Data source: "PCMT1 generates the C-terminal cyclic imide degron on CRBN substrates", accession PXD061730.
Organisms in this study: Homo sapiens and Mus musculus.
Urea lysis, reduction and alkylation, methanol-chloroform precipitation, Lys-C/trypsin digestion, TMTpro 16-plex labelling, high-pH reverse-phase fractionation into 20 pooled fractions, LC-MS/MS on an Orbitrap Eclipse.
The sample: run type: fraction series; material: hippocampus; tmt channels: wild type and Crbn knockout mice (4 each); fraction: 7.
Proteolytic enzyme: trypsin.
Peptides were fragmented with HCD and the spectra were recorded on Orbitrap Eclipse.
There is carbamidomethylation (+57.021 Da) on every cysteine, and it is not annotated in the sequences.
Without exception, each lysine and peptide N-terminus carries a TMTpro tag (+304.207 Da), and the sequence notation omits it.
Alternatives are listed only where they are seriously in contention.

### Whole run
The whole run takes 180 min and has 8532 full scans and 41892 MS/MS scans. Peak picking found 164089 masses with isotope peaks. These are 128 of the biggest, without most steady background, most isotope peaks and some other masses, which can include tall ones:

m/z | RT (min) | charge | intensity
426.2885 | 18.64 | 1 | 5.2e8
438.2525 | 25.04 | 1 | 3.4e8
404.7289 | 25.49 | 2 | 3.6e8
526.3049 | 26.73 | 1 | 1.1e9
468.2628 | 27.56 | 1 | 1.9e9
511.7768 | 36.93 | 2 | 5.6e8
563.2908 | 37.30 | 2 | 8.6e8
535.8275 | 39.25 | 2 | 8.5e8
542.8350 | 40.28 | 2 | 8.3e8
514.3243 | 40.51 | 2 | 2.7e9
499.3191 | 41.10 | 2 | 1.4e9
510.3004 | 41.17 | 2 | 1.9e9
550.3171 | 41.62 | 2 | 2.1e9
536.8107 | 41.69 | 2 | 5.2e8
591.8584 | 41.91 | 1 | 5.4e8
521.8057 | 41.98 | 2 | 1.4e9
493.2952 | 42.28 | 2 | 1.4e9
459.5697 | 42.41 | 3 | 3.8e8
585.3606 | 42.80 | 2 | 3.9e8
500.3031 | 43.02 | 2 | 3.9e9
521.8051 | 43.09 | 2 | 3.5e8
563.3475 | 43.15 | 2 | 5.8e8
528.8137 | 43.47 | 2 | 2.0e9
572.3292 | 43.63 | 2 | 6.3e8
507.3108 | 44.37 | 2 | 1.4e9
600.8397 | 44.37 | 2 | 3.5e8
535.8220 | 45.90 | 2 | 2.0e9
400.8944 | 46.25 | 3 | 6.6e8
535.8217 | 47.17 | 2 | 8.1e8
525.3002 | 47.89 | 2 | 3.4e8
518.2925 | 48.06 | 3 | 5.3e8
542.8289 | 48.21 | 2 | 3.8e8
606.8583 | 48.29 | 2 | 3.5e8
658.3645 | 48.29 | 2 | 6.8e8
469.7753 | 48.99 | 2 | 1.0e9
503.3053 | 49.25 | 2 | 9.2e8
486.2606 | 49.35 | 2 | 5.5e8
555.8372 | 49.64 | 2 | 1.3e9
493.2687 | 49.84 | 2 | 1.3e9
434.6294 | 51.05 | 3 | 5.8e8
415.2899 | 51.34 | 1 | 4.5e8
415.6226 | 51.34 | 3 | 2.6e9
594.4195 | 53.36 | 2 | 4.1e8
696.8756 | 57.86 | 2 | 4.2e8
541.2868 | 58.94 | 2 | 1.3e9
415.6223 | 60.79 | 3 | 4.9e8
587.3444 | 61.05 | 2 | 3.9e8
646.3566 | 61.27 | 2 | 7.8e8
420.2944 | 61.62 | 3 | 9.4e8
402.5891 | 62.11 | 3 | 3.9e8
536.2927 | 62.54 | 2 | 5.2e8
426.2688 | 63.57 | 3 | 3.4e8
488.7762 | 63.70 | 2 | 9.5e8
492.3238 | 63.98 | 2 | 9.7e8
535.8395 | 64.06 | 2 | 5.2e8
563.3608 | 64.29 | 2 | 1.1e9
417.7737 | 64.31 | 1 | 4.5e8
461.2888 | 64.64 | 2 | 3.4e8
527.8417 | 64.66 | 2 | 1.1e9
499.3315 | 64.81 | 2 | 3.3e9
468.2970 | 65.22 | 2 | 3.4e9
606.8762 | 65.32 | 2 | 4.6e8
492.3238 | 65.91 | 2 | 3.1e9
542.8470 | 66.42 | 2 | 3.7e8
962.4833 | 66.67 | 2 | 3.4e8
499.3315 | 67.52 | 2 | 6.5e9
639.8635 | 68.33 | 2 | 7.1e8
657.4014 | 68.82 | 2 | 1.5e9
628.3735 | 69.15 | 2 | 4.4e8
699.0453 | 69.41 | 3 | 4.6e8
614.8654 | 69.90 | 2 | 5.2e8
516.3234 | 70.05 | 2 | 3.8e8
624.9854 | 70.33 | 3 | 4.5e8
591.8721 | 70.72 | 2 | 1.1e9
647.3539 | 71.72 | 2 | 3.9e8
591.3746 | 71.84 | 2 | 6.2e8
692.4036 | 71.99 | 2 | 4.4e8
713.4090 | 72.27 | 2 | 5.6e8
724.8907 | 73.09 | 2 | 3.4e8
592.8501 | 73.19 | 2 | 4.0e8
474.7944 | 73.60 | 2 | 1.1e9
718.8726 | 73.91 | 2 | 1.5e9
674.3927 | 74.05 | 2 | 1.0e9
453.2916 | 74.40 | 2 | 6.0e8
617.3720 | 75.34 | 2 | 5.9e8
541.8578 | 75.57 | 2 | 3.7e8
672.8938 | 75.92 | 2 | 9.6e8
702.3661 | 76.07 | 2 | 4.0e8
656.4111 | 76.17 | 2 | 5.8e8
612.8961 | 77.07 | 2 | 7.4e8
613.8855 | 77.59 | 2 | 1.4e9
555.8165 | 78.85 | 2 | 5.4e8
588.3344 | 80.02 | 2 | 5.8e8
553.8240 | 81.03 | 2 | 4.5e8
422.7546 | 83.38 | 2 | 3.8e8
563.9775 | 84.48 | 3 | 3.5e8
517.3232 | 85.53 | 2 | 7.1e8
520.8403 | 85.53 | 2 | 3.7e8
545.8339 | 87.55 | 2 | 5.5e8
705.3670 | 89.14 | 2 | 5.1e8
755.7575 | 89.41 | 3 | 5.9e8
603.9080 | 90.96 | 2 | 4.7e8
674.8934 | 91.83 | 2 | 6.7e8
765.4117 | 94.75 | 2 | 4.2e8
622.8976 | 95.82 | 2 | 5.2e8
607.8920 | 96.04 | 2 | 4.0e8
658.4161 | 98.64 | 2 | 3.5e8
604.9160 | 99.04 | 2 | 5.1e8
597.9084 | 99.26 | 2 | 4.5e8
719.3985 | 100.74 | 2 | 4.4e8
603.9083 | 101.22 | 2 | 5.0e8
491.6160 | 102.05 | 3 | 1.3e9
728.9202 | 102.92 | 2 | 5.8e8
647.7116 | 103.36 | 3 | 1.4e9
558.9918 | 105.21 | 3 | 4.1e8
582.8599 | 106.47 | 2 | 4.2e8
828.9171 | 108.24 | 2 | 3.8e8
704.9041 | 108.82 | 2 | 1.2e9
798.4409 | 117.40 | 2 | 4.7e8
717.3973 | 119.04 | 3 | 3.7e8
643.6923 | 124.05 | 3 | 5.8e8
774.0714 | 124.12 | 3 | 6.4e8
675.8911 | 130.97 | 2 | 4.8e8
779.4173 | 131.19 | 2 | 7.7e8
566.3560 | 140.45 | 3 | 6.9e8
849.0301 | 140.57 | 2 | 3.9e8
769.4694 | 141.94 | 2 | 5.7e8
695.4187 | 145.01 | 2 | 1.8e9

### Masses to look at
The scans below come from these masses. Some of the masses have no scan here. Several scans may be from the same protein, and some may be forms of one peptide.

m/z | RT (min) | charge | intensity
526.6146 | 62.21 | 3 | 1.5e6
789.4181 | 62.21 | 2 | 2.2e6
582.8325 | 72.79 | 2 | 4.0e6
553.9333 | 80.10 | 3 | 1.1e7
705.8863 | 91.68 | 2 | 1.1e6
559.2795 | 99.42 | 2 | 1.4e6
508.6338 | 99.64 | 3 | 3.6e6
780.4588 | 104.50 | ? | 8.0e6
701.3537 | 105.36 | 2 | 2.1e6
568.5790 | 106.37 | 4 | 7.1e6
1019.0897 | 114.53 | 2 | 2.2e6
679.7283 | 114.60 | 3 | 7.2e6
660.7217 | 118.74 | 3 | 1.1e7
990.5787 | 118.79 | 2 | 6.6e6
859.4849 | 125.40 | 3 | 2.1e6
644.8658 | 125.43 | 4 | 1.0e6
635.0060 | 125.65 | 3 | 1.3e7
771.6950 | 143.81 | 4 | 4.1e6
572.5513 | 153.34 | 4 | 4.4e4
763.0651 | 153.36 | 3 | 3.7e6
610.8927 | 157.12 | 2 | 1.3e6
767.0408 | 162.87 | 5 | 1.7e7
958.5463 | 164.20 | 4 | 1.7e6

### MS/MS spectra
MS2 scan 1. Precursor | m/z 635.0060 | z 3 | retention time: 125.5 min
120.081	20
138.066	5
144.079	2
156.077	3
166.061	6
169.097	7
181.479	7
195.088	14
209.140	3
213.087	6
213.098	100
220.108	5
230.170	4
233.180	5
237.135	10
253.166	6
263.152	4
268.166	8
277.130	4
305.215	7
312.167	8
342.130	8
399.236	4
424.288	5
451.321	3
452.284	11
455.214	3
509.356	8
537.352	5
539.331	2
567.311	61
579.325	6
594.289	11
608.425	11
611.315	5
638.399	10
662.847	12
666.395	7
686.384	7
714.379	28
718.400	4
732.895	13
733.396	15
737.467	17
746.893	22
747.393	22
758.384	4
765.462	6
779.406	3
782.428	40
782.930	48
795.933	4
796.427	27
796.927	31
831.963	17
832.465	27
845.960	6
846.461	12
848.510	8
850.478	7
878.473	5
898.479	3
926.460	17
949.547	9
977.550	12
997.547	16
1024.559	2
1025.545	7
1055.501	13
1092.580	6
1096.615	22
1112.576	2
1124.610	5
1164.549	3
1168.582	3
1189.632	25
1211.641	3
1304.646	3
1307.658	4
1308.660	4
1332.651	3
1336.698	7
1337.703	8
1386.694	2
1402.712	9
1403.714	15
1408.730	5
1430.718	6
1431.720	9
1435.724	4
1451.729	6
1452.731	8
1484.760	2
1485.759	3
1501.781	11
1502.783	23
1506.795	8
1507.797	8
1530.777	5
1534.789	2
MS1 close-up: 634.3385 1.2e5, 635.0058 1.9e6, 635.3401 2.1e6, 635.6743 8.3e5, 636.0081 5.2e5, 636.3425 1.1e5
Peak labels: 213.098 y2 +HG; 312.167 y3 +V; 579.325 y6 +PAV; 848.510 y8 +LR; 977.550 y9 +E; 1092.580 y10 +D; 1189.632 y11 +P; 1336.698 y12 +F; 1451.729 y13 +D; 452.284 b1 +F; 567.311 b2 +D; 714.379 b3 +F; 926.460 b5 +PD; 1055.501 b6 +E; 1168.582 b7 +L; 662.847 b8(2+) +R; 746.893 b10(2+) +PA; 796.427 b11(2+) +V; 845.960 b12(2+) +V; 195.088 y2-H2O; 718.400 y7-NH3; 1307.658 b8-NH3; 424.288 a1; 686.384 a3; 169.097 int PA; 209.140 int VH-CO; 213.087 int PD; 237.135 int VH; 268.166 int PAV; 342.130 int PDE; 399.236 int ELR; 455.214 int PDEL; 611.315 int PDELR; 120.081 Imm-F; 305.215 intact tag; 747.393 b10(2+) M+1; 796.927 b11(2+) M+1; 846.461 b12(2+) M+1; 1308.660 b8-NH3 M+1; 1337.703 y12 M+1; 1452.731 y13 M+1
Candidate: FDFPDELRPAVVHG (0.99)
Protein: Myelin-associated glycoprotein (Mag, P20917)

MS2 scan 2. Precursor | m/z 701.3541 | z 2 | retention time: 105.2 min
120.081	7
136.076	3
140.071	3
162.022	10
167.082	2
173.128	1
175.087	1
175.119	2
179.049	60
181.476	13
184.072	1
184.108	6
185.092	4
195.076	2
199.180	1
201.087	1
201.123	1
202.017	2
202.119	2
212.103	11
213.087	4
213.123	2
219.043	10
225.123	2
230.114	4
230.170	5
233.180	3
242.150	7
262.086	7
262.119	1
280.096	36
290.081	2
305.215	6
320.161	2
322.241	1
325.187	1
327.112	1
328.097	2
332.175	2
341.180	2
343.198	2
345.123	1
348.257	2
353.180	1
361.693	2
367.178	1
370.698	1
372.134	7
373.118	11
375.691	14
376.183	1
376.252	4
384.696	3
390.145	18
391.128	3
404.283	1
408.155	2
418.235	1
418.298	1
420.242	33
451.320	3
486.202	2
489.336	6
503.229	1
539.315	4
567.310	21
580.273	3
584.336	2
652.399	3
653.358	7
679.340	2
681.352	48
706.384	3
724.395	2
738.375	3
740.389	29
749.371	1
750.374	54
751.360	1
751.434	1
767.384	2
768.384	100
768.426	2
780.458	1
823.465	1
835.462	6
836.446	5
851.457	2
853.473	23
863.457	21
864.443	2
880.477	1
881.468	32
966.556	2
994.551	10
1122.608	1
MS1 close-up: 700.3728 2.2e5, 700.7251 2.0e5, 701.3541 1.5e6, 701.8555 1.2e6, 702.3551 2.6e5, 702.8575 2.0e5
Peak labels: 179.049 y1 +C; 280.096 y2 +T; 408.155 y3 +Q; 420.242 b1 +D; 567.310 b2 +F; 681.352 b3 +N; 768.384 b4 +S; 881.468 b5 +I; 994.551 b6 +I; 1122.608 b7 +Q; 262.086 y2-H2O; 390.145 y3-H2O; 391.128 y3-NH3; 503.229 y4-H2O; 750.374 b4-H2O; 751.360 b4-NH3; 863.457 b5-H2O; 864.443 b5-NH3; 539.315 a2; 653.358 a3; 740.389 a4; 853.473 a5; 966.556 a6; 173.128 int SI-CO; 201.123 int SI; 202.119 int QT-CO; 212.103 int QT-H2O; 230.114 int QT; 242.150 int IQ; 262.119 int FN; 325.187 int IQT-H2O; 343.198 int IQT; 120.081 Imm-F; 305.215 intact tag
Candidate: DFNSIIQTC (0.99)
Protein: Syntaxin-12 (Stx12, Q9ER00)

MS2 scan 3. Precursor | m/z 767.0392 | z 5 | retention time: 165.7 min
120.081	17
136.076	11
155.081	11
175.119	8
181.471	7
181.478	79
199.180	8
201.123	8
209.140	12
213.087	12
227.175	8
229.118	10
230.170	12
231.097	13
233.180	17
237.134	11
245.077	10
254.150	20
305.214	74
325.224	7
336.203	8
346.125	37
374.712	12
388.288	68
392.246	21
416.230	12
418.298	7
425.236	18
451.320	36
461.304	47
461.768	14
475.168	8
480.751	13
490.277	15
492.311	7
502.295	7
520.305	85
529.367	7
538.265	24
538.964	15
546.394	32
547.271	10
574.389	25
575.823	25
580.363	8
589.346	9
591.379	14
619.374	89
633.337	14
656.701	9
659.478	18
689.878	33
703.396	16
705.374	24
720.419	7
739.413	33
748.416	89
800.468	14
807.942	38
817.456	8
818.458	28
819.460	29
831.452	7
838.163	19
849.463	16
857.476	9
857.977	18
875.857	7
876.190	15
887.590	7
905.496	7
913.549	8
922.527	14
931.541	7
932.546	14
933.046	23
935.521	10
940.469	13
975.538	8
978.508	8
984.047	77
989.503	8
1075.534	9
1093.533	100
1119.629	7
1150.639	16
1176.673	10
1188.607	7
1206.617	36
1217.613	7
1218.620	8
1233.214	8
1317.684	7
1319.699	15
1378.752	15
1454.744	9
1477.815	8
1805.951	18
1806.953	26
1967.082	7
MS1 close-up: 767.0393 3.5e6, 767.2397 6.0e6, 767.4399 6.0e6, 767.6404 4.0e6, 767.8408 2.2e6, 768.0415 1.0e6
Peak labels: 451.320 y1 +K; 580.363 y2 +E; 922.527 y5 +RGE; 461.768 y5(2+); 1150.639 y7 +ID; 575.823 y7(2+); 633.337 y8(2+) +D; 1378.752 y9 +I; 689.878 y9(2+); 1477.815 y10 +V; 739.413 y10(2+); 807.942 y11(2+) +H; 538.964 y11(3+); 857.476 y12(2+) +V; 935.521 y14(2+) +GV; 1967.082 y15 +P; 984.047 y15(2+); 800.468 y16(3+) +K; 838.163 y17(3+) +L; 875.857 y18(3+) +I; 913.549 y19(3+) +L; 392.246 b1 +S; 520.305 b2 +Q; 619.374 b3 +V; 748.416 b4 +E; 849.463 b5 +T; 978.508 b6 +E; 1093.533 b7 +D; 1206.617 b8 +L; 1319.699 b9 +I; 933.046 b11(2+) +LK; 374.712 y4-H2O(2+); 905.496 y5-NH3; 975.538 y15-NH3(2+); 502.295 b2-H2O; 831.452 b5-H2O; 1188.607 b8-H2O; 492.311 a2; 591.379 a3; 720.419 a4; 155.081 int PG; 199.180 int LI-CO; 201.123 int VE-CO; 209.140 int VH-CO; 213.087 int ET-H2O; 227.175 int LI; 229.118 int VE; 231.097 int ET; 237.134 int VH; 245.077 int ED; 254.150 int PGV; 336.203 int VVH; 346.125 int TED; 475.168 int ETED; 490.277 int PGVVH; 546.394 int LK; 589.346 int PGVVHV; 659.478 int ILK; 305.214 intact tag; 857.977 y12(2+) M+1; 876.190 y18(3+) M+1
Candidate: SQVETEDLILKPGVVHVIDIDRGEEK (0.99)
Protein: Aquaporin-4 (Aqp4, P55088)

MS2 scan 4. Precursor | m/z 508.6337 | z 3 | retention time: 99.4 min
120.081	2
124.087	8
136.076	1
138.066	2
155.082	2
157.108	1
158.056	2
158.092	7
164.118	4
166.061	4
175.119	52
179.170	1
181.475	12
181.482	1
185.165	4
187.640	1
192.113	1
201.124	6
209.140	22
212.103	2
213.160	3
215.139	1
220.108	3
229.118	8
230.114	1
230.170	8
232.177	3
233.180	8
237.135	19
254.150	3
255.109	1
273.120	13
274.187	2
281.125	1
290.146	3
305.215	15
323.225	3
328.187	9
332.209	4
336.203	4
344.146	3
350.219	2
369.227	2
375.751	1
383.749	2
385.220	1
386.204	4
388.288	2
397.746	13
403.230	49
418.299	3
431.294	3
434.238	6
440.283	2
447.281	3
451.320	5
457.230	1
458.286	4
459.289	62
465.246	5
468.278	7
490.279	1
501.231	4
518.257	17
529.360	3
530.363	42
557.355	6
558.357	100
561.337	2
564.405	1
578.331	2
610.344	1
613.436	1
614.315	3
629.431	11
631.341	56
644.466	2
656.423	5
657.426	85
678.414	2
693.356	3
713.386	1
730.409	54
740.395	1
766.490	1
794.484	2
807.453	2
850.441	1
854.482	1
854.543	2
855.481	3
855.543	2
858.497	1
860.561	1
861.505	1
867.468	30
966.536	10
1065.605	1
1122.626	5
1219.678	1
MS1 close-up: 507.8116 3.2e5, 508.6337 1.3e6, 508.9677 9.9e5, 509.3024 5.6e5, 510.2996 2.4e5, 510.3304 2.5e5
Peak labels: 175.119 y1 +R; 290.146 y2 +D; 403.230 y3 +I; 518.257 y4 +D; 631.341 y5 +I; 730.409 y6 +V; 867.468 y7 +H; 434.238 y7(2+); 966.536 y8 +V; 1065.605 y9 +V; 1122.626 y10 +G; 459.289 b2 +PG; 558.357 b3 +V; 657.426 b4 +V; 794.484 b5 +H; 397.746 b5(2+); 447.281 b6(2+) +V; 561.337 b8(2+) +ID; 157.108 y1-H2O; 158.092 y1-NH3; 273.120 y2-NH3; 385.220 y3-H2O; 386.204 y3-NH3; 501.231 y4-NH3; 614.315 y5-NH3; 713.386 y6-NH3; 850.441 y7-NH3; 431.294 a2; 530.363 a3; 629.431 a4; 766.490 a5; 185.165 int VI-CO; 201.124 int ID-CO; 209.140 int VH-CO; 213.160 int VI; 229.118 int ID; 237.135 int VH; 328.187 int VID; 336.203 int VVH; 344.146 int DID; 350.219 int HVI; 457.230 int IDID; 465.246 int HVID; 305.215 intact tag
Candidate: PGVVHVIDIDR (0.99)
Protein: Aquaporin-4 (Aqp4, P55088)

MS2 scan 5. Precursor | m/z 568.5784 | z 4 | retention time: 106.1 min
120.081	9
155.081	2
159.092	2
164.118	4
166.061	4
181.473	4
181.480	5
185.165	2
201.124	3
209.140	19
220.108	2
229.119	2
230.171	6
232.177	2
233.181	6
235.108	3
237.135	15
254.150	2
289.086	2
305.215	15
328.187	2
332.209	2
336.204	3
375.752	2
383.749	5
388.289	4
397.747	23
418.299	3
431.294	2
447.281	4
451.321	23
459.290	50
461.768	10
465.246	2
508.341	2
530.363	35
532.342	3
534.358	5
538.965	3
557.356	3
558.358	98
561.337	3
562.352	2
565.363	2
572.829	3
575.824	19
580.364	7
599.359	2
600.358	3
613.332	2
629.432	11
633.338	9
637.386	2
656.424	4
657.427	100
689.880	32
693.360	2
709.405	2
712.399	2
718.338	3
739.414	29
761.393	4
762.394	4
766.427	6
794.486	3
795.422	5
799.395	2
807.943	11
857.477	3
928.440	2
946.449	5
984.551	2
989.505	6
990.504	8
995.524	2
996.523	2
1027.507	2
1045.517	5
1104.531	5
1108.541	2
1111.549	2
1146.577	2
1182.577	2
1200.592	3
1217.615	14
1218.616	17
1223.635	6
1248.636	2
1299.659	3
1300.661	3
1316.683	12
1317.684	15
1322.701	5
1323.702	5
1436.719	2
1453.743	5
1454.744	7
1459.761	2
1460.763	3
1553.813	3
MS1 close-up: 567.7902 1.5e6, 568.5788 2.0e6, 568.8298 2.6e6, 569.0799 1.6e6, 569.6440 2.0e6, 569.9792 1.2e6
Against scan 4, the neutral mass is about 747.41 Da heavier. Recurring here: that scan's b2, b3, b4, b5, b5(2+), b6(2+) and b8(2+). Shifted by that mass, divided by the ion's charge: scan 4's y7(2+) to 807.943 (y11(2+) here).
Peak labels: 451.321 y1 +K; 580.364 y2 +E; 709.405 y3 +E; 766.427 y4 +G; 461.768 y5(2+) +R; 575.824 y7(2+) +ID; 633.338 y8(2+) +D; 689.880 y9(2+) +I; 739.414 y10(2+) +V; 807.943 y11(2+) +H; 538.965 y11(3+); 857.477 y12(2+) +V; 459.290 b2 +PG; 558.358 b3 +V; 657.427 b4 +V; 794.486 b5 +H; 397.747 b5(2+); 447.281 b6(2+) +V; 561.337 b8(2+) +ID; 562.352 y2-H2O; 1248.636 y8-NH3; 431.294 a2; 530.363 a3; 629.432 a4; 201.124 int ID-CO; 209.140 int VH-CO; 229.119 int ID; 237.135 int VH; 328.187 int VID; 336.204 int VVH; 465.246 int HVID; 305.215 intact tag
Candidate: PGVVHVIDIDRGEEK (0.99)
Protein: Aquaporin-4 (Aqp4, P55088)

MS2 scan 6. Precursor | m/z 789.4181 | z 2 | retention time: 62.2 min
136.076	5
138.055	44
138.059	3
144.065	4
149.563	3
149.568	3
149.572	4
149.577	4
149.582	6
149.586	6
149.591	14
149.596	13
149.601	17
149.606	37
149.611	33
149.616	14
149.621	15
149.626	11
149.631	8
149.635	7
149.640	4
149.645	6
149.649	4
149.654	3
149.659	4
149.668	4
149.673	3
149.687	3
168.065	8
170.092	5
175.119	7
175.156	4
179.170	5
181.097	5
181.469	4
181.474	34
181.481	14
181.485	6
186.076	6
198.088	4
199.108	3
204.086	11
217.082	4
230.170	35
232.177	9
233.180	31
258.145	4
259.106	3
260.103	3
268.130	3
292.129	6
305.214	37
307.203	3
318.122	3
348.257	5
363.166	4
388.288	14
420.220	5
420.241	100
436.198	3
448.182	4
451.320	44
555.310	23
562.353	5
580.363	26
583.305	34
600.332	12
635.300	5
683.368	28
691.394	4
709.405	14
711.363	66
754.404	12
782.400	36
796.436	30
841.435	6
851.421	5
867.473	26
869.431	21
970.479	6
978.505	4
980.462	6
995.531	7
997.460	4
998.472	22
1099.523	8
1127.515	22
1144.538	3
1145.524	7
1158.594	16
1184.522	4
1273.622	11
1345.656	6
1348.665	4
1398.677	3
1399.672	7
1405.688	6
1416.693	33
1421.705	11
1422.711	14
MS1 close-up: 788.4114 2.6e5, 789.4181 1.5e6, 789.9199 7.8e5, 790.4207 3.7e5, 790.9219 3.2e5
Peak labels: 451.320 y1 +K; 580.363 y2 +E; 709.405 y3 +E; 796.436 y4 +S; 867.473 y5 +A; 995.531 y6 +Q; 1158.594 y7 +Y; 420.241 b1 +D; 583.305 b2 +Y; 711.363 b3 +Q; 782.400 b4 +A; 869.431 b5 +S; 998.472 b6 +E; 1127.515 b7 +E; 562.353 y2-H2O; 691.394 y3-H2O; 978.505 y6-NH3; 851.421 b5-H2O; 980.462 b6-H2O; 555.310 a2; 683.368 a3; 754.404 a4; 841.435 a5; 970.479 a6; 1099.523 a7; 217.082 int SE; 292.129 int YQ; 363.166 int YQA; 136.076 Imm-Y; 305.214 intact tag
Candidate: DYQASEEK (0.99)
Protein: F-box and leucine-rich repeat protein 18 (Fbxl18, E9PYR1)

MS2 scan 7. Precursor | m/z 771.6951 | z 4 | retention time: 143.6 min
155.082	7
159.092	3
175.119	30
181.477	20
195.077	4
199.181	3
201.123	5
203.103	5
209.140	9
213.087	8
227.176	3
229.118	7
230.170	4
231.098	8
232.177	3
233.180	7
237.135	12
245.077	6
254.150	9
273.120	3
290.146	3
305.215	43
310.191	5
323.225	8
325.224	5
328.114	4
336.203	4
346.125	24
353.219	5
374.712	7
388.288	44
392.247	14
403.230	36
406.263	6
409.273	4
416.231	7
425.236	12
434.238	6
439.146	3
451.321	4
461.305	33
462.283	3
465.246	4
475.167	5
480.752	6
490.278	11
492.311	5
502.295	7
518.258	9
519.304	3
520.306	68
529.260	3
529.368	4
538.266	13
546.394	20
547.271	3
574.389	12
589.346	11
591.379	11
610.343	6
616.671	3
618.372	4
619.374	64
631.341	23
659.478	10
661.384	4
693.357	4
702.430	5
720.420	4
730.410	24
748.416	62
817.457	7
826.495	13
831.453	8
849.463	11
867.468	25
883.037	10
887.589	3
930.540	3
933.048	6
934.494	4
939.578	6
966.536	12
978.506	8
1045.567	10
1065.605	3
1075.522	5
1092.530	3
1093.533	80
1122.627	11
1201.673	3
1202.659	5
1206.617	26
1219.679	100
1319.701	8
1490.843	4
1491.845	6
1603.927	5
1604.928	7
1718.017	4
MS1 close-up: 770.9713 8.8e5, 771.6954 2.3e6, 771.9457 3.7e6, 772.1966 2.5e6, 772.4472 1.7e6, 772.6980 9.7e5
Compared with scan 3, the neutral mass is about 747.41 Da lighter. Recurring here: that scan's b3, b4, b5, b6, b7, b8, b9 and b11(2+). Shifted by that mass, divided by the ion's charge: that scan's y5 to 175.119 (y1 here), y7 to 403.230 (y3 here), y9 to 631.341 (y5 here), y10 to 730.410 (y6 here), y11(2+) to 434.238 (y7(2+) here).
Peak labels: 175.119 y1 +R; 290.146 y2 +D; 403.230 y3 +I; 518.258 y4 +D; 631.341 y5 +I; 730.410 y6 +V; 867.468 y7 +H; 434.238 y7(2+); 966.536 y8 +V; 1065.605 y9 +V; 1122.627 y10 +G; 1219.679 y11 +P; 610.343 y11(2+); 826.495 y12(2+) +K; 883.037 y13(2+) +L; 939.578 y14(2+) +I; 392.247 b1 +S; 520.306 b2 +Q; 619.374 b3 +V; 748.416 b4 +E; 849.463 b5 +T; 978.506 b6 +E; 1093.533 b7 +D; 1206.617 b8 +L; 1319.701 b9 +I; 933.048 b11(2+) +LK; 273.120 y2-NH3; 425.236 y7-H2O(2+); 1201.673 y11-H2O; 1202.659 y11-NH3; 502.295 b2-H2O; 831.453 b5-H2O; 1075.522 b7-H2O; 492.311 a2; 591.379 a3; 720.420 a4; 155.082 int PG; 199.181 int LI-CO; 201.123 int VE-CO; 203.103 int ET-CO; 209.140 int VH-CO; 213.087 int ET-H2O; 227.176 int LI; 229.118 int VE; 231.098 int ET; 237.135 int VH; 245.077 int ED; 254.150 int PGV; 328.114 int TED-H2O; 336.203 int VVH; 346.125 int TED; 353.219 int PGVV; 465.246 int HVID; 475.167 int ETED; 490.278 int PGVVH; 546.394 int LK; 589.346 int PGVVHV; 659.478 int ILK; 305.215 intact tag
Candidate: SQVETEDLILKPGVVHVIDIDR (0.99)
Protein: Aquaporin-4 (Aqp4, P55088)

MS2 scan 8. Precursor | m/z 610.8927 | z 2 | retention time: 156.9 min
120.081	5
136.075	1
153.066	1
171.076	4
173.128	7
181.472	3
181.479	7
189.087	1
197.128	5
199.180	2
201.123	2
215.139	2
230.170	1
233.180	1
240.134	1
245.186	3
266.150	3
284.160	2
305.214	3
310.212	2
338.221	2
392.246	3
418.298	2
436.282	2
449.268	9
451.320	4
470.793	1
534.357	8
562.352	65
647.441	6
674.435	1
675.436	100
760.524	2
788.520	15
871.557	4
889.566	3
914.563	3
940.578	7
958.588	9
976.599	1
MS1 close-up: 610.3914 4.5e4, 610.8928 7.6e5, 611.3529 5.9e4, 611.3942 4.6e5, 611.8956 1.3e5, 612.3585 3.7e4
Peak labels: 245.186 y2 +IL; 392.246 b1 +S; 449.268 b2 +G; 562.352 b3 +L; 675.436 b4 +L; 788.520 b5 +L; 889.566 b6 +T; 976.599 b7 +S; 871.557 b6-H2O; 958.588 b7-H2O; 534.357 a3; 647.441 a4; 760.524 a5; 171.076 int TS-H2O; 173.128 int SI-CO; 189.087 int TS; 197.128 int LT-H2O; 201.123 int SI; 215.139 int LT; 305.214 intact tag
Candidate: SGLLLTSIL (0.99)
Protein: Myelin-associated glycoprotein (Mag, P20917)

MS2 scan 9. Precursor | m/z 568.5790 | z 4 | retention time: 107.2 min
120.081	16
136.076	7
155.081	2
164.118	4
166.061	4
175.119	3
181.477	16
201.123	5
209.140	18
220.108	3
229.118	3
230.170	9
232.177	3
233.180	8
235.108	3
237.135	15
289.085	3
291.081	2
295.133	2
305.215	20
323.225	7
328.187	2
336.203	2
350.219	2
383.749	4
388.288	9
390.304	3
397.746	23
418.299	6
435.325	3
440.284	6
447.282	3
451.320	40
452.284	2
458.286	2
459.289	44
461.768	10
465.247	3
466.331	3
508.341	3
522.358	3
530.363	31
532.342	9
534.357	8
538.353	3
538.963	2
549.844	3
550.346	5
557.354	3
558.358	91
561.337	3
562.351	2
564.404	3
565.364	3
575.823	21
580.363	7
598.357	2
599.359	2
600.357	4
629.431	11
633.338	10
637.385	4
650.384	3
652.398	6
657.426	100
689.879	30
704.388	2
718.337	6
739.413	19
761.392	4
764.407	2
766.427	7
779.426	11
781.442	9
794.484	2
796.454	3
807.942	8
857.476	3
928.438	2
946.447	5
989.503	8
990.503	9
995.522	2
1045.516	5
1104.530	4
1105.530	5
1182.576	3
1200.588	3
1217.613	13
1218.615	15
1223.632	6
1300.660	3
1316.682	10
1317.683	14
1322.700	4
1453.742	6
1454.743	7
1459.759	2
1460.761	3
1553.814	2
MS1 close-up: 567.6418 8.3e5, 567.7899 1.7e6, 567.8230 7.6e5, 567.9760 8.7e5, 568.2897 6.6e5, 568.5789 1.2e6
The same precursor as scan 5. The peaks in common include that scan's y5(2+), y7(2+), y8(2+), y9(2+), y10(2+), y11(2+), y11(3+) and y12(2+).
Peak labels: 451.320 y1 +K; 580.363 y2 +E; 766.427 y4 +GE; 461.768 y5(2+) +R; 575.823 y7(2+) +ID; 633.338 y8(2+) +D; 689.879 y9(2+) +I; 739.413 y10(2+) +V; 807.942 y11(2+) +H; 538.963 y11(3+); 857.476 y12(2+) +V; 459.289 b2 +PG; 558.358 b3 +V; 657.426 b4 +V; 794.484 b5 +H; 397.746 b5(2+); 447.282 b6(2+) +V; 561.337 b8(2+) +ID; 562.351 y2-H2O; 530.363 a3; 629.431 a4; 201.123 int ID-CO; 209.140 int VH-CO; 229.118 int ID; 237.135 int VH; 328.187 int VID; 336.203 int VVH; 350.219 int HVI; 465.247 int HVID; 305.215 intact tag
Candidate: PGVVHVIDIDRGEEK (0.99)
Protein: Aquaporin-4 (Aqp4, P55088)

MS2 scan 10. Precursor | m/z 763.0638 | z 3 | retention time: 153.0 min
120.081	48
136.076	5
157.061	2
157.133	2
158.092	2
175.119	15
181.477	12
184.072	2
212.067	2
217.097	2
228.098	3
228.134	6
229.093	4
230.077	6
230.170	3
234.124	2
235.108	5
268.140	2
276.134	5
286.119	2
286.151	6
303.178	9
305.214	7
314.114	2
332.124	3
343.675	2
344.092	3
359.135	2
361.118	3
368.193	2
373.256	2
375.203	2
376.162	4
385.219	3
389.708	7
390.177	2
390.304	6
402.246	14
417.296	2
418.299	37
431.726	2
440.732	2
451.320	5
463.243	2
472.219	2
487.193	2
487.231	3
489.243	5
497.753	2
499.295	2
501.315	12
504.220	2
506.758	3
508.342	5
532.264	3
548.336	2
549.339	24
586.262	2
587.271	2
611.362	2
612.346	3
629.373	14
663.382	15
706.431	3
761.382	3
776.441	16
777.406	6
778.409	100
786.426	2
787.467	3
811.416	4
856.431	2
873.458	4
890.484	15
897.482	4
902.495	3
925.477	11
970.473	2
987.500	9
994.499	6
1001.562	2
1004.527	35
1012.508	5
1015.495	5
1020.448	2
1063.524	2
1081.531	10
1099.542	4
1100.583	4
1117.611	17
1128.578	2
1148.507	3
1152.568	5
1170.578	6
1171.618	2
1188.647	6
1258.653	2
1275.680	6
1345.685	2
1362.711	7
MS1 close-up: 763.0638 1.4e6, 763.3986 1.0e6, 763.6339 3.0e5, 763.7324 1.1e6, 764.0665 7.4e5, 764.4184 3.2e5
Peak labels: 175.119 y1 +R; 303.178 y2 +Q; 402.246 y3 +V; 501.315 y4 +V; 629.373 y5 +Q; 776.441 y6 +F; 890.484 y7 +N; 1004.527 y8 +N; 1117.611 y9 +L; 1188.647 y10 +A; 1275.680 y11 +S; 1362.711 y12 +S; 418.299 b1 +L; 549.339 b2 +M; 663.382 b3 +N; 778.409 b4 +D; 925.477 b5 +F; 1012.508 b6 +S; 1099.542 b7 +S; 1170.578 b8 +A; 158.092 y1-NH3; 286.151 y2-NH3; 385.219 y3-NH3; 612.346 y5-NH3; 873.458 y7-NH3; 987.500 y8-NH3; 1100.583 y9-NH3; 1171.618 y10-NH3; 1258.653 y11-NH3; 1345.685 y12-NH3; 761.382 b4-NH3; 994.499 b6-H2O; 1081.531 b7-H2O; 1152.568 b8-H2O; 390.304 a1; 897.482 a5; 217.097 int FS-H2O; 228.134 int LN; 229.093 int NN; 230.077 int ND; 235.108 int FS; 276.134 int FQ; 361.118 int MND; 375.203 int FQV; 376.162 int NNF; 390.177 int NFQ; 489.243 int LNNF; 504.220 int NNFQ; 120.081 Imm-F; 305.214 intact tag
Candidate: LMNDFSSALNNFQVVQR (0.99)
Protein: Syntaxin-12 (Stx12, Q9ER00)

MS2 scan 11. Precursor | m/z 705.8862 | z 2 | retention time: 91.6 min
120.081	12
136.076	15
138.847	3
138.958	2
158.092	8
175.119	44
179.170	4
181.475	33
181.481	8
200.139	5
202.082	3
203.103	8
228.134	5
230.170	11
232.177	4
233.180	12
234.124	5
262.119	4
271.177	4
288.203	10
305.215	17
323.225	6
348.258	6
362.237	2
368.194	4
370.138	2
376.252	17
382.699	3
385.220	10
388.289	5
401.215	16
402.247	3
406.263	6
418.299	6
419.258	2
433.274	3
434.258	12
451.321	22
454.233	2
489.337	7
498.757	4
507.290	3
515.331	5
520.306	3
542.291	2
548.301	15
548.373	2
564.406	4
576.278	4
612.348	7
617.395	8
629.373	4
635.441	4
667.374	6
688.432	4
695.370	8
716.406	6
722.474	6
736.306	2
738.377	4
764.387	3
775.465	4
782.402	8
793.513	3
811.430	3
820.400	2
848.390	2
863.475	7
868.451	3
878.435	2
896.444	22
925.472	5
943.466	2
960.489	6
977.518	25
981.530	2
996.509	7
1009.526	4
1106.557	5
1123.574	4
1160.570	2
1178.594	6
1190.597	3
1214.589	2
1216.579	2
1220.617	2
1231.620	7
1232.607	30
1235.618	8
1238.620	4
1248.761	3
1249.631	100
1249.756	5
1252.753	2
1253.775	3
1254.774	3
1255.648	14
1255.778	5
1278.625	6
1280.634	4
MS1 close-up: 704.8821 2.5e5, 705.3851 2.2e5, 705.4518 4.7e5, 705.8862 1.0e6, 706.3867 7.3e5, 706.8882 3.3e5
Peak labels: 175.119 y1 +R; 288.203 y2 +L; 402.247 y3 +N; 515.331 y4 +I; 629.373 y5 +N; 716.406 y6 +S; 863.475 y7 +F; 977.518 y8 +N; 434.258 b1 +E; 548.301 b2 +N; 695.370 b3 +F; 782.402 b4 +S; 896.444 b5 +N; 1009.526 b6 +I; 1123.574 b7 +N; 158.092 y1-NH3; 271.177 y2-NH3; 385.220 y3-NH3; 612.348 y5-NH3; 960.489 y8-NH3; 764.387 b4-H2O; 878.435 b5-H2O; 406.263 a1; 520.306 a2; 667.374 a3; 868.451 a5; 981.530 a6; 120.081 Imm-F; 305.215 intact tag
Candidate: ENFSNINLR (0.99)
Protein: Supervillin (Svil, Q8K4L3)

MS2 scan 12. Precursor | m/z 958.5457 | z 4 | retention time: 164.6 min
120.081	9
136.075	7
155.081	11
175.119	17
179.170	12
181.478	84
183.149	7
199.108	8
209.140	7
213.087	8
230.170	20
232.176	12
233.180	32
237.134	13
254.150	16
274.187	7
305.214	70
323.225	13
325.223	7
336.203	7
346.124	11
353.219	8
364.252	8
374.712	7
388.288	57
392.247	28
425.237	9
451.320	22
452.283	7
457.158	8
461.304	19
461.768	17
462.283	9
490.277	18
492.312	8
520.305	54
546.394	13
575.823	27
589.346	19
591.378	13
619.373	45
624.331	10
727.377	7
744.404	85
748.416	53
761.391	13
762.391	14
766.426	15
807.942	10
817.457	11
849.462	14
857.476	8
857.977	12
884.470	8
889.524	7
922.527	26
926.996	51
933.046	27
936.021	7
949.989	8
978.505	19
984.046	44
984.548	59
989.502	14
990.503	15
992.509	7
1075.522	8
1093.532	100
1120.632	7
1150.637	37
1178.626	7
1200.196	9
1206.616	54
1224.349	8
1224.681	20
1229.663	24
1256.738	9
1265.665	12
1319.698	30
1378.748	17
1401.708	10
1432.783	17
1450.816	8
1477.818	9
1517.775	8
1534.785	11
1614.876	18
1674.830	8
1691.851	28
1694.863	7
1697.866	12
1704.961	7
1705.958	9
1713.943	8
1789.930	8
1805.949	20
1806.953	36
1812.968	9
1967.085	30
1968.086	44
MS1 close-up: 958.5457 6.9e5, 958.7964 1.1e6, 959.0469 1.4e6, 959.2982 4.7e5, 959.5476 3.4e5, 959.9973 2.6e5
The same neutral mass as scan 3, at another charge. Recurring here: that scan's y7, y7(2+), y9, y10, y11(2+), y12(2+), y15 and y15(2+).
Peak labels: 451.320 y1 +K; 766.426 y4 +GEE; 922.527 y5 +R; 461.768 y5(2+); 1150.637 y7 +ID; 575.823 y7(2+); 1265.665 y8 +D; 1378.748 y9 +I; 1477.818 y10 +V; 1614.876 y11 +H; 807.942 y11(2+); 1713.943 y12 +V; 857.476 y12(2+); 1967.085 y15 +PGV; 984.046 y15(2+); 1200.196 y16(2+) +K; 1256.738 y17(2+) +L; 392.247 b1 +S; 520.305 b2 +Q; 619.373 b3 +V; 748.416 b4 +E; 849.462 b5 +T; 978.505 b6 +E; 1093.532 b7 +D; 1206.616 b8 +L; 1319.698 b9 +I; 1432.783 b10 +L; 933.046 b11(2+) +K; 374.712 y4-H2O(2+); 624.331 y8-H2O(2+); 1075.522 b7-H2O; 364.252 a1; 492.312 a2; 591.378 a3; 1178.626 a8; 155.081 int PG; 209.140 int VH-CO; 237.134 int VH; 254.150 int PGV; 336.203 int VVH; 346.124 int TED; 353.219 int PGVV; 490.277 int PGVVH; 546.394 int LK; 589.346 int PGVVHV; 305.214 intact tag; 857.977 y12(2+) M+1; 984.548 y15(2+) M+1; 1968.086 y15 M+1
Candidate: SQVETEDLILKPGVVHVIDIDRGEEK (0.99)
Protein: Aquaporin-4 (Aqp4, P55088)

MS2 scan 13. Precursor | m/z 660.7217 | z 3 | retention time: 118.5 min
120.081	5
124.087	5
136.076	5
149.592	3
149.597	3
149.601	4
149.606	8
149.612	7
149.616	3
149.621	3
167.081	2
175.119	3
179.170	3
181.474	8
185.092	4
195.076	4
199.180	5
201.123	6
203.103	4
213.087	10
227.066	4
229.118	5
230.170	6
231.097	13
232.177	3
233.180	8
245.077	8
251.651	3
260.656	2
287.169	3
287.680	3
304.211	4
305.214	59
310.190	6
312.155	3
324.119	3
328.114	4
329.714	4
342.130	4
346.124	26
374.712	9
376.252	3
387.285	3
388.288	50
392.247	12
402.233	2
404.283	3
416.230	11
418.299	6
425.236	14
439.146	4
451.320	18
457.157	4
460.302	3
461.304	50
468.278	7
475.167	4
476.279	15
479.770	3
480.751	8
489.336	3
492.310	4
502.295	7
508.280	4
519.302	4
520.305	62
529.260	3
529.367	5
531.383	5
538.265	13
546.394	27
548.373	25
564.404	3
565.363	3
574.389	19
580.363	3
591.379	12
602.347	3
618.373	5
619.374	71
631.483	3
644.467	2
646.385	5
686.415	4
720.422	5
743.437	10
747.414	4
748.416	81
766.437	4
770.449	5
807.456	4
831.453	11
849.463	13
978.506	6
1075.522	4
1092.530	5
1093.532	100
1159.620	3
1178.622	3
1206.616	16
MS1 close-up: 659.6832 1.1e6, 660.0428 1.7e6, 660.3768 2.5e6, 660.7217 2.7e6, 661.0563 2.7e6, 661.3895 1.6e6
Against scan 7, this peptide measures about 1103.61 Da lighter. Recurring here: scan 7's b1, b2, b3, b4, b5, b6, b7 and b8.
Peak labels: 548.373 y2 +KP; 392.247 b1 +S; 520.305 b2 +Q; 619.374 b3 +V; 748.416 b4 +E; 849.463 b5 +T; 978.506 b6 +E; 1093.532 b7 +D; 1206.616 b8 +L; 502.295 b2-H2O; 602.347 b3-NH3; 831.453 b5-H2O; 1075.522 b7-H2O; 492.310 a2; 591.379 a3; 720.422 a4; 1178.622 a8; 201.123 int VE-CO; 203.103 int ET-CO; 213.087 int ET-H2O; 227.066 int ED-H2O; 229.118 int VE; 231.097 int ET; 245.077 int ED; 328.114 int TED-H2O; 346.124 int TED; 475.167 int ETED; 546.394 int LK; 305.214 intact tag
Candidate: SQVETEDLILKP (0.99)
Protein: Aquaporin-4 (Aqp4, P55088)

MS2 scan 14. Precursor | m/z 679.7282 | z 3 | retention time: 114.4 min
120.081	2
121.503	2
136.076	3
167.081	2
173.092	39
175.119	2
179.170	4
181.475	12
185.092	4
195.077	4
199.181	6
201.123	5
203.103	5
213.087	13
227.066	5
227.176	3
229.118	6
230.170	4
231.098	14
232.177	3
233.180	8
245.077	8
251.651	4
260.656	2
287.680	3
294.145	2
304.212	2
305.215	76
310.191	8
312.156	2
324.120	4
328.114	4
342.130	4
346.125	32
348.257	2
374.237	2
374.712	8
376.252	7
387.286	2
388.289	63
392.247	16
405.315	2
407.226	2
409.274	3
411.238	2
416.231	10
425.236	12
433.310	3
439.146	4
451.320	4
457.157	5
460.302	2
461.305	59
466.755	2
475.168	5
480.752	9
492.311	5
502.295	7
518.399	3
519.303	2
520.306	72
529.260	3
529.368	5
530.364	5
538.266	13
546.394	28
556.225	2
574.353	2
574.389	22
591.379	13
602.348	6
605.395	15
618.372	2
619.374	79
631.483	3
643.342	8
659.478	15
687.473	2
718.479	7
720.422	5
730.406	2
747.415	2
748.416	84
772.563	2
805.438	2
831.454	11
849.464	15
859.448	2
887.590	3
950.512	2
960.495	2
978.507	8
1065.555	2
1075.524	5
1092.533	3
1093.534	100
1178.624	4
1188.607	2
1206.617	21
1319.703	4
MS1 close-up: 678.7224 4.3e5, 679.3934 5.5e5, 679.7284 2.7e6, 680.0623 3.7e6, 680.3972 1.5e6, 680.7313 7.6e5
Compared with scan 13, this peptide measures about 57.02 Da heavier. Recurring here: that scan's b1, b2, b3, b4, b5, b6, b7 and b8. Shifted by that mass: scan 13's y2 to 605.395 (y3 here).
Peak labels: 173.092 y2 +PG; 605.395 y3 +K; 718.479 y4 +L; 392.247 b1 +S; 520.306 b2 +Q; 619.374 b3 +V; 748.416 b4 +E; 849.464 b5 +T; 978.507 b6 +E; 1093.534 b7 +D; 1206.617 b8 +L; 1319.703 b9 +I; 502.295 b2-H2O; 602.348 b3-NH3; 730.406 b4-H2O; 831.454 b5-H2O; 960.495 b6-H2O; 1075.524 b7-H2O; 1188.607 b8-H2O; 492.311 a2; 591.379 a3; 720.422 a4; 950.512 a6; 1178.624 a8; 199.181 int LI-CO; 201.123 int VE-CO; 203.103 int ET-CO; 213.087 int ET-H2O; 227.066 int ED-H2O; 227.176 int LI; 229.118 int VE; 231.098 int ET; 245.077 int ED; 328.114 int TED-H2O; 346.125 int TED; 475.168 int ETED; 518.399 int LK-CO; 530.364 int KP; 546.394 int LK; 659.478 int ILK; 772.563 int LILK; 305.215 intact tag
Candidate: SQVETEDLILKPG (0.99)
Protein: Aquaporin-4 (Aqp4, P55088)

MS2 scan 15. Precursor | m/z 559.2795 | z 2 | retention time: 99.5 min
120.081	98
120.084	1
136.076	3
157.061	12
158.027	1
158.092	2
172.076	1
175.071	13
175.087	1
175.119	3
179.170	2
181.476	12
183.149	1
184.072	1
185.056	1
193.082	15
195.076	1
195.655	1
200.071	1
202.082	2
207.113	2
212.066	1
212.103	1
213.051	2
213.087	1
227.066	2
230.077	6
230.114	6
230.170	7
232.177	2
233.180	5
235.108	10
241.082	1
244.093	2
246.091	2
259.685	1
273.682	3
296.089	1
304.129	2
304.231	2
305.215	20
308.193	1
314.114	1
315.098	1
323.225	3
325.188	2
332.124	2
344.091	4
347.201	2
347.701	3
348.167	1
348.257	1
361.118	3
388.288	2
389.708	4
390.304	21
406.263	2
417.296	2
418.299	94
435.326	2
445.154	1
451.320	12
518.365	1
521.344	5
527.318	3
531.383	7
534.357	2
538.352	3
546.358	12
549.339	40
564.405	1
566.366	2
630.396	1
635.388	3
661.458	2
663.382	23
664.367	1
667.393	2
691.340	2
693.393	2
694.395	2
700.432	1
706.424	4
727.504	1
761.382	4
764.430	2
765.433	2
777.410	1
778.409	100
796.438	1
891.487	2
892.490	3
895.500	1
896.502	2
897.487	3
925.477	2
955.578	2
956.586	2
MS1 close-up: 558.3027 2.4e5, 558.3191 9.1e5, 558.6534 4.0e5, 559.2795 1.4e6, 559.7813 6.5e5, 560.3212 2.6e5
Relative to scan 10, the neutral mass is about 1169.63 Da lighter. Shared peaks include scan 10's b1, b2, b3, b4 and b5. Shifted by that mass: scan 10's y12 to 193.082 (y2 here).
Peak labels: 193.082 y2 +SS; 418.299 b1 +L; 549.339 b2 +M; 663.382 b3 +N; 778.409 b4 +D; 925.477 b5 +F; 175.071 y2-H2O; 761.382 b4-NH3; 390.304 a1; 521.344 a2; 635.388 a3; 897.487 a5; 202.082 int ND-CO; 207.113 int FS-CO; 230.077 int ND; 235.108 int FS; 246.091 int MN; 361.118 int MND; 120.081 Imm-F; 305.215 intact tag
Candidate: LMNDFSS (0.80)
Protein: Syntaxin-12 (Stx12, Q9ER00), if the peptide is right

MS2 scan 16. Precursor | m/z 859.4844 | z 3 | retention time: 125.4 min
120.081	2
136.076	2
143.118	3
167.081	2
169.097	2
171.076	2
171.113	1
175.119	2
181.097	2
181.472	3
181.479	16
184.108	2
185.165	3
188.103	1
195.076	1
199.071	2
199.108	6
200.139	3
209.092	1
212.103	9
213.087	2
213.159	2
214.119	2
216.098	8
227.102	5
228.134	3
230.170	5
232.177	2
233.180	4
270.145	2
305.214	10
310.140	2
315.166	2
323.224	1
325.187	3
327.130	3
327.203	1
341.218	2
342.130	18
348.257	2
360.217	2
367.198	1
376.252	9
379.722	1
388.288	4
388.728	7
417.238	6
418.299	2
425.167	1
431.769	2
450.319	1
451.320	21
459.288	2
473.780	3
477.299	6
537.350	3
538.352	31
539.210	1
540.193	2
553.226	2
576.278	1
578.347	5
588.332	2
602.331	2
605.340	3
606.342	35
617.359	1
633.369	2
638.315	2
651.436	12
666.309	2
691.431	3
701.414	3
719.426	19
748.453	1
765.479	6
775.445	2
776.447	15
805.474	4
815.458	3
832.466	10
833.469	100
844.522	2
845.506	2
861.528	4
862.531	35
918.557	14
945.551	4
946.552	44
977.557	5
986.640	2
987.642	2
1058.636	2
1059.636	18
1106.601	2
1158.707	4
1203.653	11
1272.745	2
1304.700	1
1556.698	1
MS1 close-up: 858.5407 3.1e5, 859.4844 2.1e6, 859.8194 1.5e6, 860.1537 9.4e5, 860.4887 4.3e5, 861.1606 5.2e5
Peak labels: 451.320 y1 +K; 538.352 y2 +S; 651.436 y3 +L; 765.479 y4 +N; 862.531 y5 +P; 431.769 y5(2+); 977.557 y6 +D; 1106.601 y7 +E; 1203.653 y8 +P; 602.331 y8(2+); 1304.700 y9 +T; 376.252 b1 +A; 477.299 b2 +T; 606.342 b3 +E; 719.426 b4 +I; 776.447 b5 +G; 833.469 b6 +G; 946.552 b7 +I; 1059.636 b8 +L; 1158.707 b9 +V; 1272.745 b10 +N; 748.453 y4-NH3; 844.522 y5-H2O; 845.506 y5-NH3; 459.288 b2-H2O; 588.332 b3-H2O; 701.414 b4-H2O; 815.458 b6-H2O; 348.257 a1; 578.347 a3; 691.431 a4; 805.474 a6; 918.557 a7; 143.118 int IG-CO; 171.113 int IG; 181.097 int TP-H2O; 184.108 int PN-CO; 185.165 int LV-CO; 188.103 int NT-CO; 199.108 int TP; 200.139 int NL-CO; 209.092 int PE-H2O; 212.103 int PN; 213.087 int DP; 213.159 int LV; 214.119 int VN; 216.098 int NT; 227.102 int PE; 228.134 int NL; 315.166 int VNT; 325.187 int PNL; 327.130 int DPN; 327.203 int LVN; 341.218 int IGGI; 342.130 int PED; 553.226 int PEDPN; 666.309 int PEDPNL; 305.214 intact tag
Candidate: ATEIGGILVNTPEDPNLSK (0.99)
Protein: Bifunctional epoxide hydrolase 2 (Ephx2, P34914)

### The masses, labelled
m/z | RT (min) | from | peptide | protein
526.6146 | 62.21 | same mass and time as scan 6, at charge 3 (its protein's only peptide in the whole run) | DYQASEEK | Fbxl18 (rests on one peptide)
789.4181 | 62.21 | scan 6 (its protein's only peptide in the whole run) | DYQASEEK | Fbxl18 (rests on one peptide)
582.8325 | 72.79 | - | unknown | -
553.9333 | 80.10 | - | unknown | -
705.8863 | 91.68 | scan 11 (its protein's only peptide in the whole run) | ENFSNINLR | Svil (rests on one peptide)
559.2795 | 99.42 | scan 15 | LMNDFSS (uncertain) | Stx12, if the peptide is right
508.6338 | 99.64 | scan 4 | PGVVHVIDIDR | Aqp4
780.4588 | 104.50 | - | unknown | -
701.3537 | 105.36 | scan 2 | DFNSIIQTC | Stx12
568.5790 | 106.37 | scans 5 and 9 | PGVVHVIDIDRGEEK | Aqp4
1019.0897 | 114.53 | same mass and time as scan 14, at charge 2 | SQVETEDLILKPG | Aqp4
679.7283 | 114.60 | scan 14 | SQVETEDLILKPG | Aqp4
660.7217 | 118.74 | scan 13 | SQVETEDLILKP | Aqp4
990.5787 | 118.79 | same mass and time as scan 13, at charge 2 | SQVETEDLILKP | Aqp4
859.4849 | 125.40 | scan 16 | ATEIGGILVNTPEDPNLSK | Ephx2
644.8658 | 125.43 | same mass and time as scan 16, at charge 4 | ATEIGGILVNTPEDPNLSK | Ephx2
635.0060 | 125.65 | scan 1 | FDFPDELRPAVVHG | Mag
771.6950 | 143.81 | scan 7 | SQVETEDLILKPGVVHVIDIDR | Aqp4
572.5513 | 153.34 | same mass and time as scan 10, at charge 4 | LMNDFSSALNNFQVVQR | Stx12
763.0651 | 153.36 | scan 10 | LMNDFSSALNNFQVVQR | Stx12
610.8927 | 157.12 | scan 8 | SGLLLTSIL | Mag
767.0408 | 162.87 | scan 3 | SQVETEDLILKPGVVHVIDIDRGEEK | Aqp4
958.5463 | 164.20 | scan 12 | SQVETEDLILKPGVVHVIDIDRGEEK | Aqp4

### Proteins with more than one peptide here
- Scans 1 and 8: 2 peptides of Myelin-associated glycoprotein (Mag, P20917). These scans cover residues 44-57 and 466-474 of its 627 residues.
- Scans 2 and 10: 2 peptides of Syntaxin-12 (Stx12, Q9ER00). These scans cover residues 21-29 and 106-122 of its 274 residues. Scan 15 may belong here too.
- Scans 3, 4, 5, 7, 9, 12, 13 and 14: 6 peptides of Aquaporin-4 (Aqp4, P55088). These scans cover residues 285-310 of its 323 residues.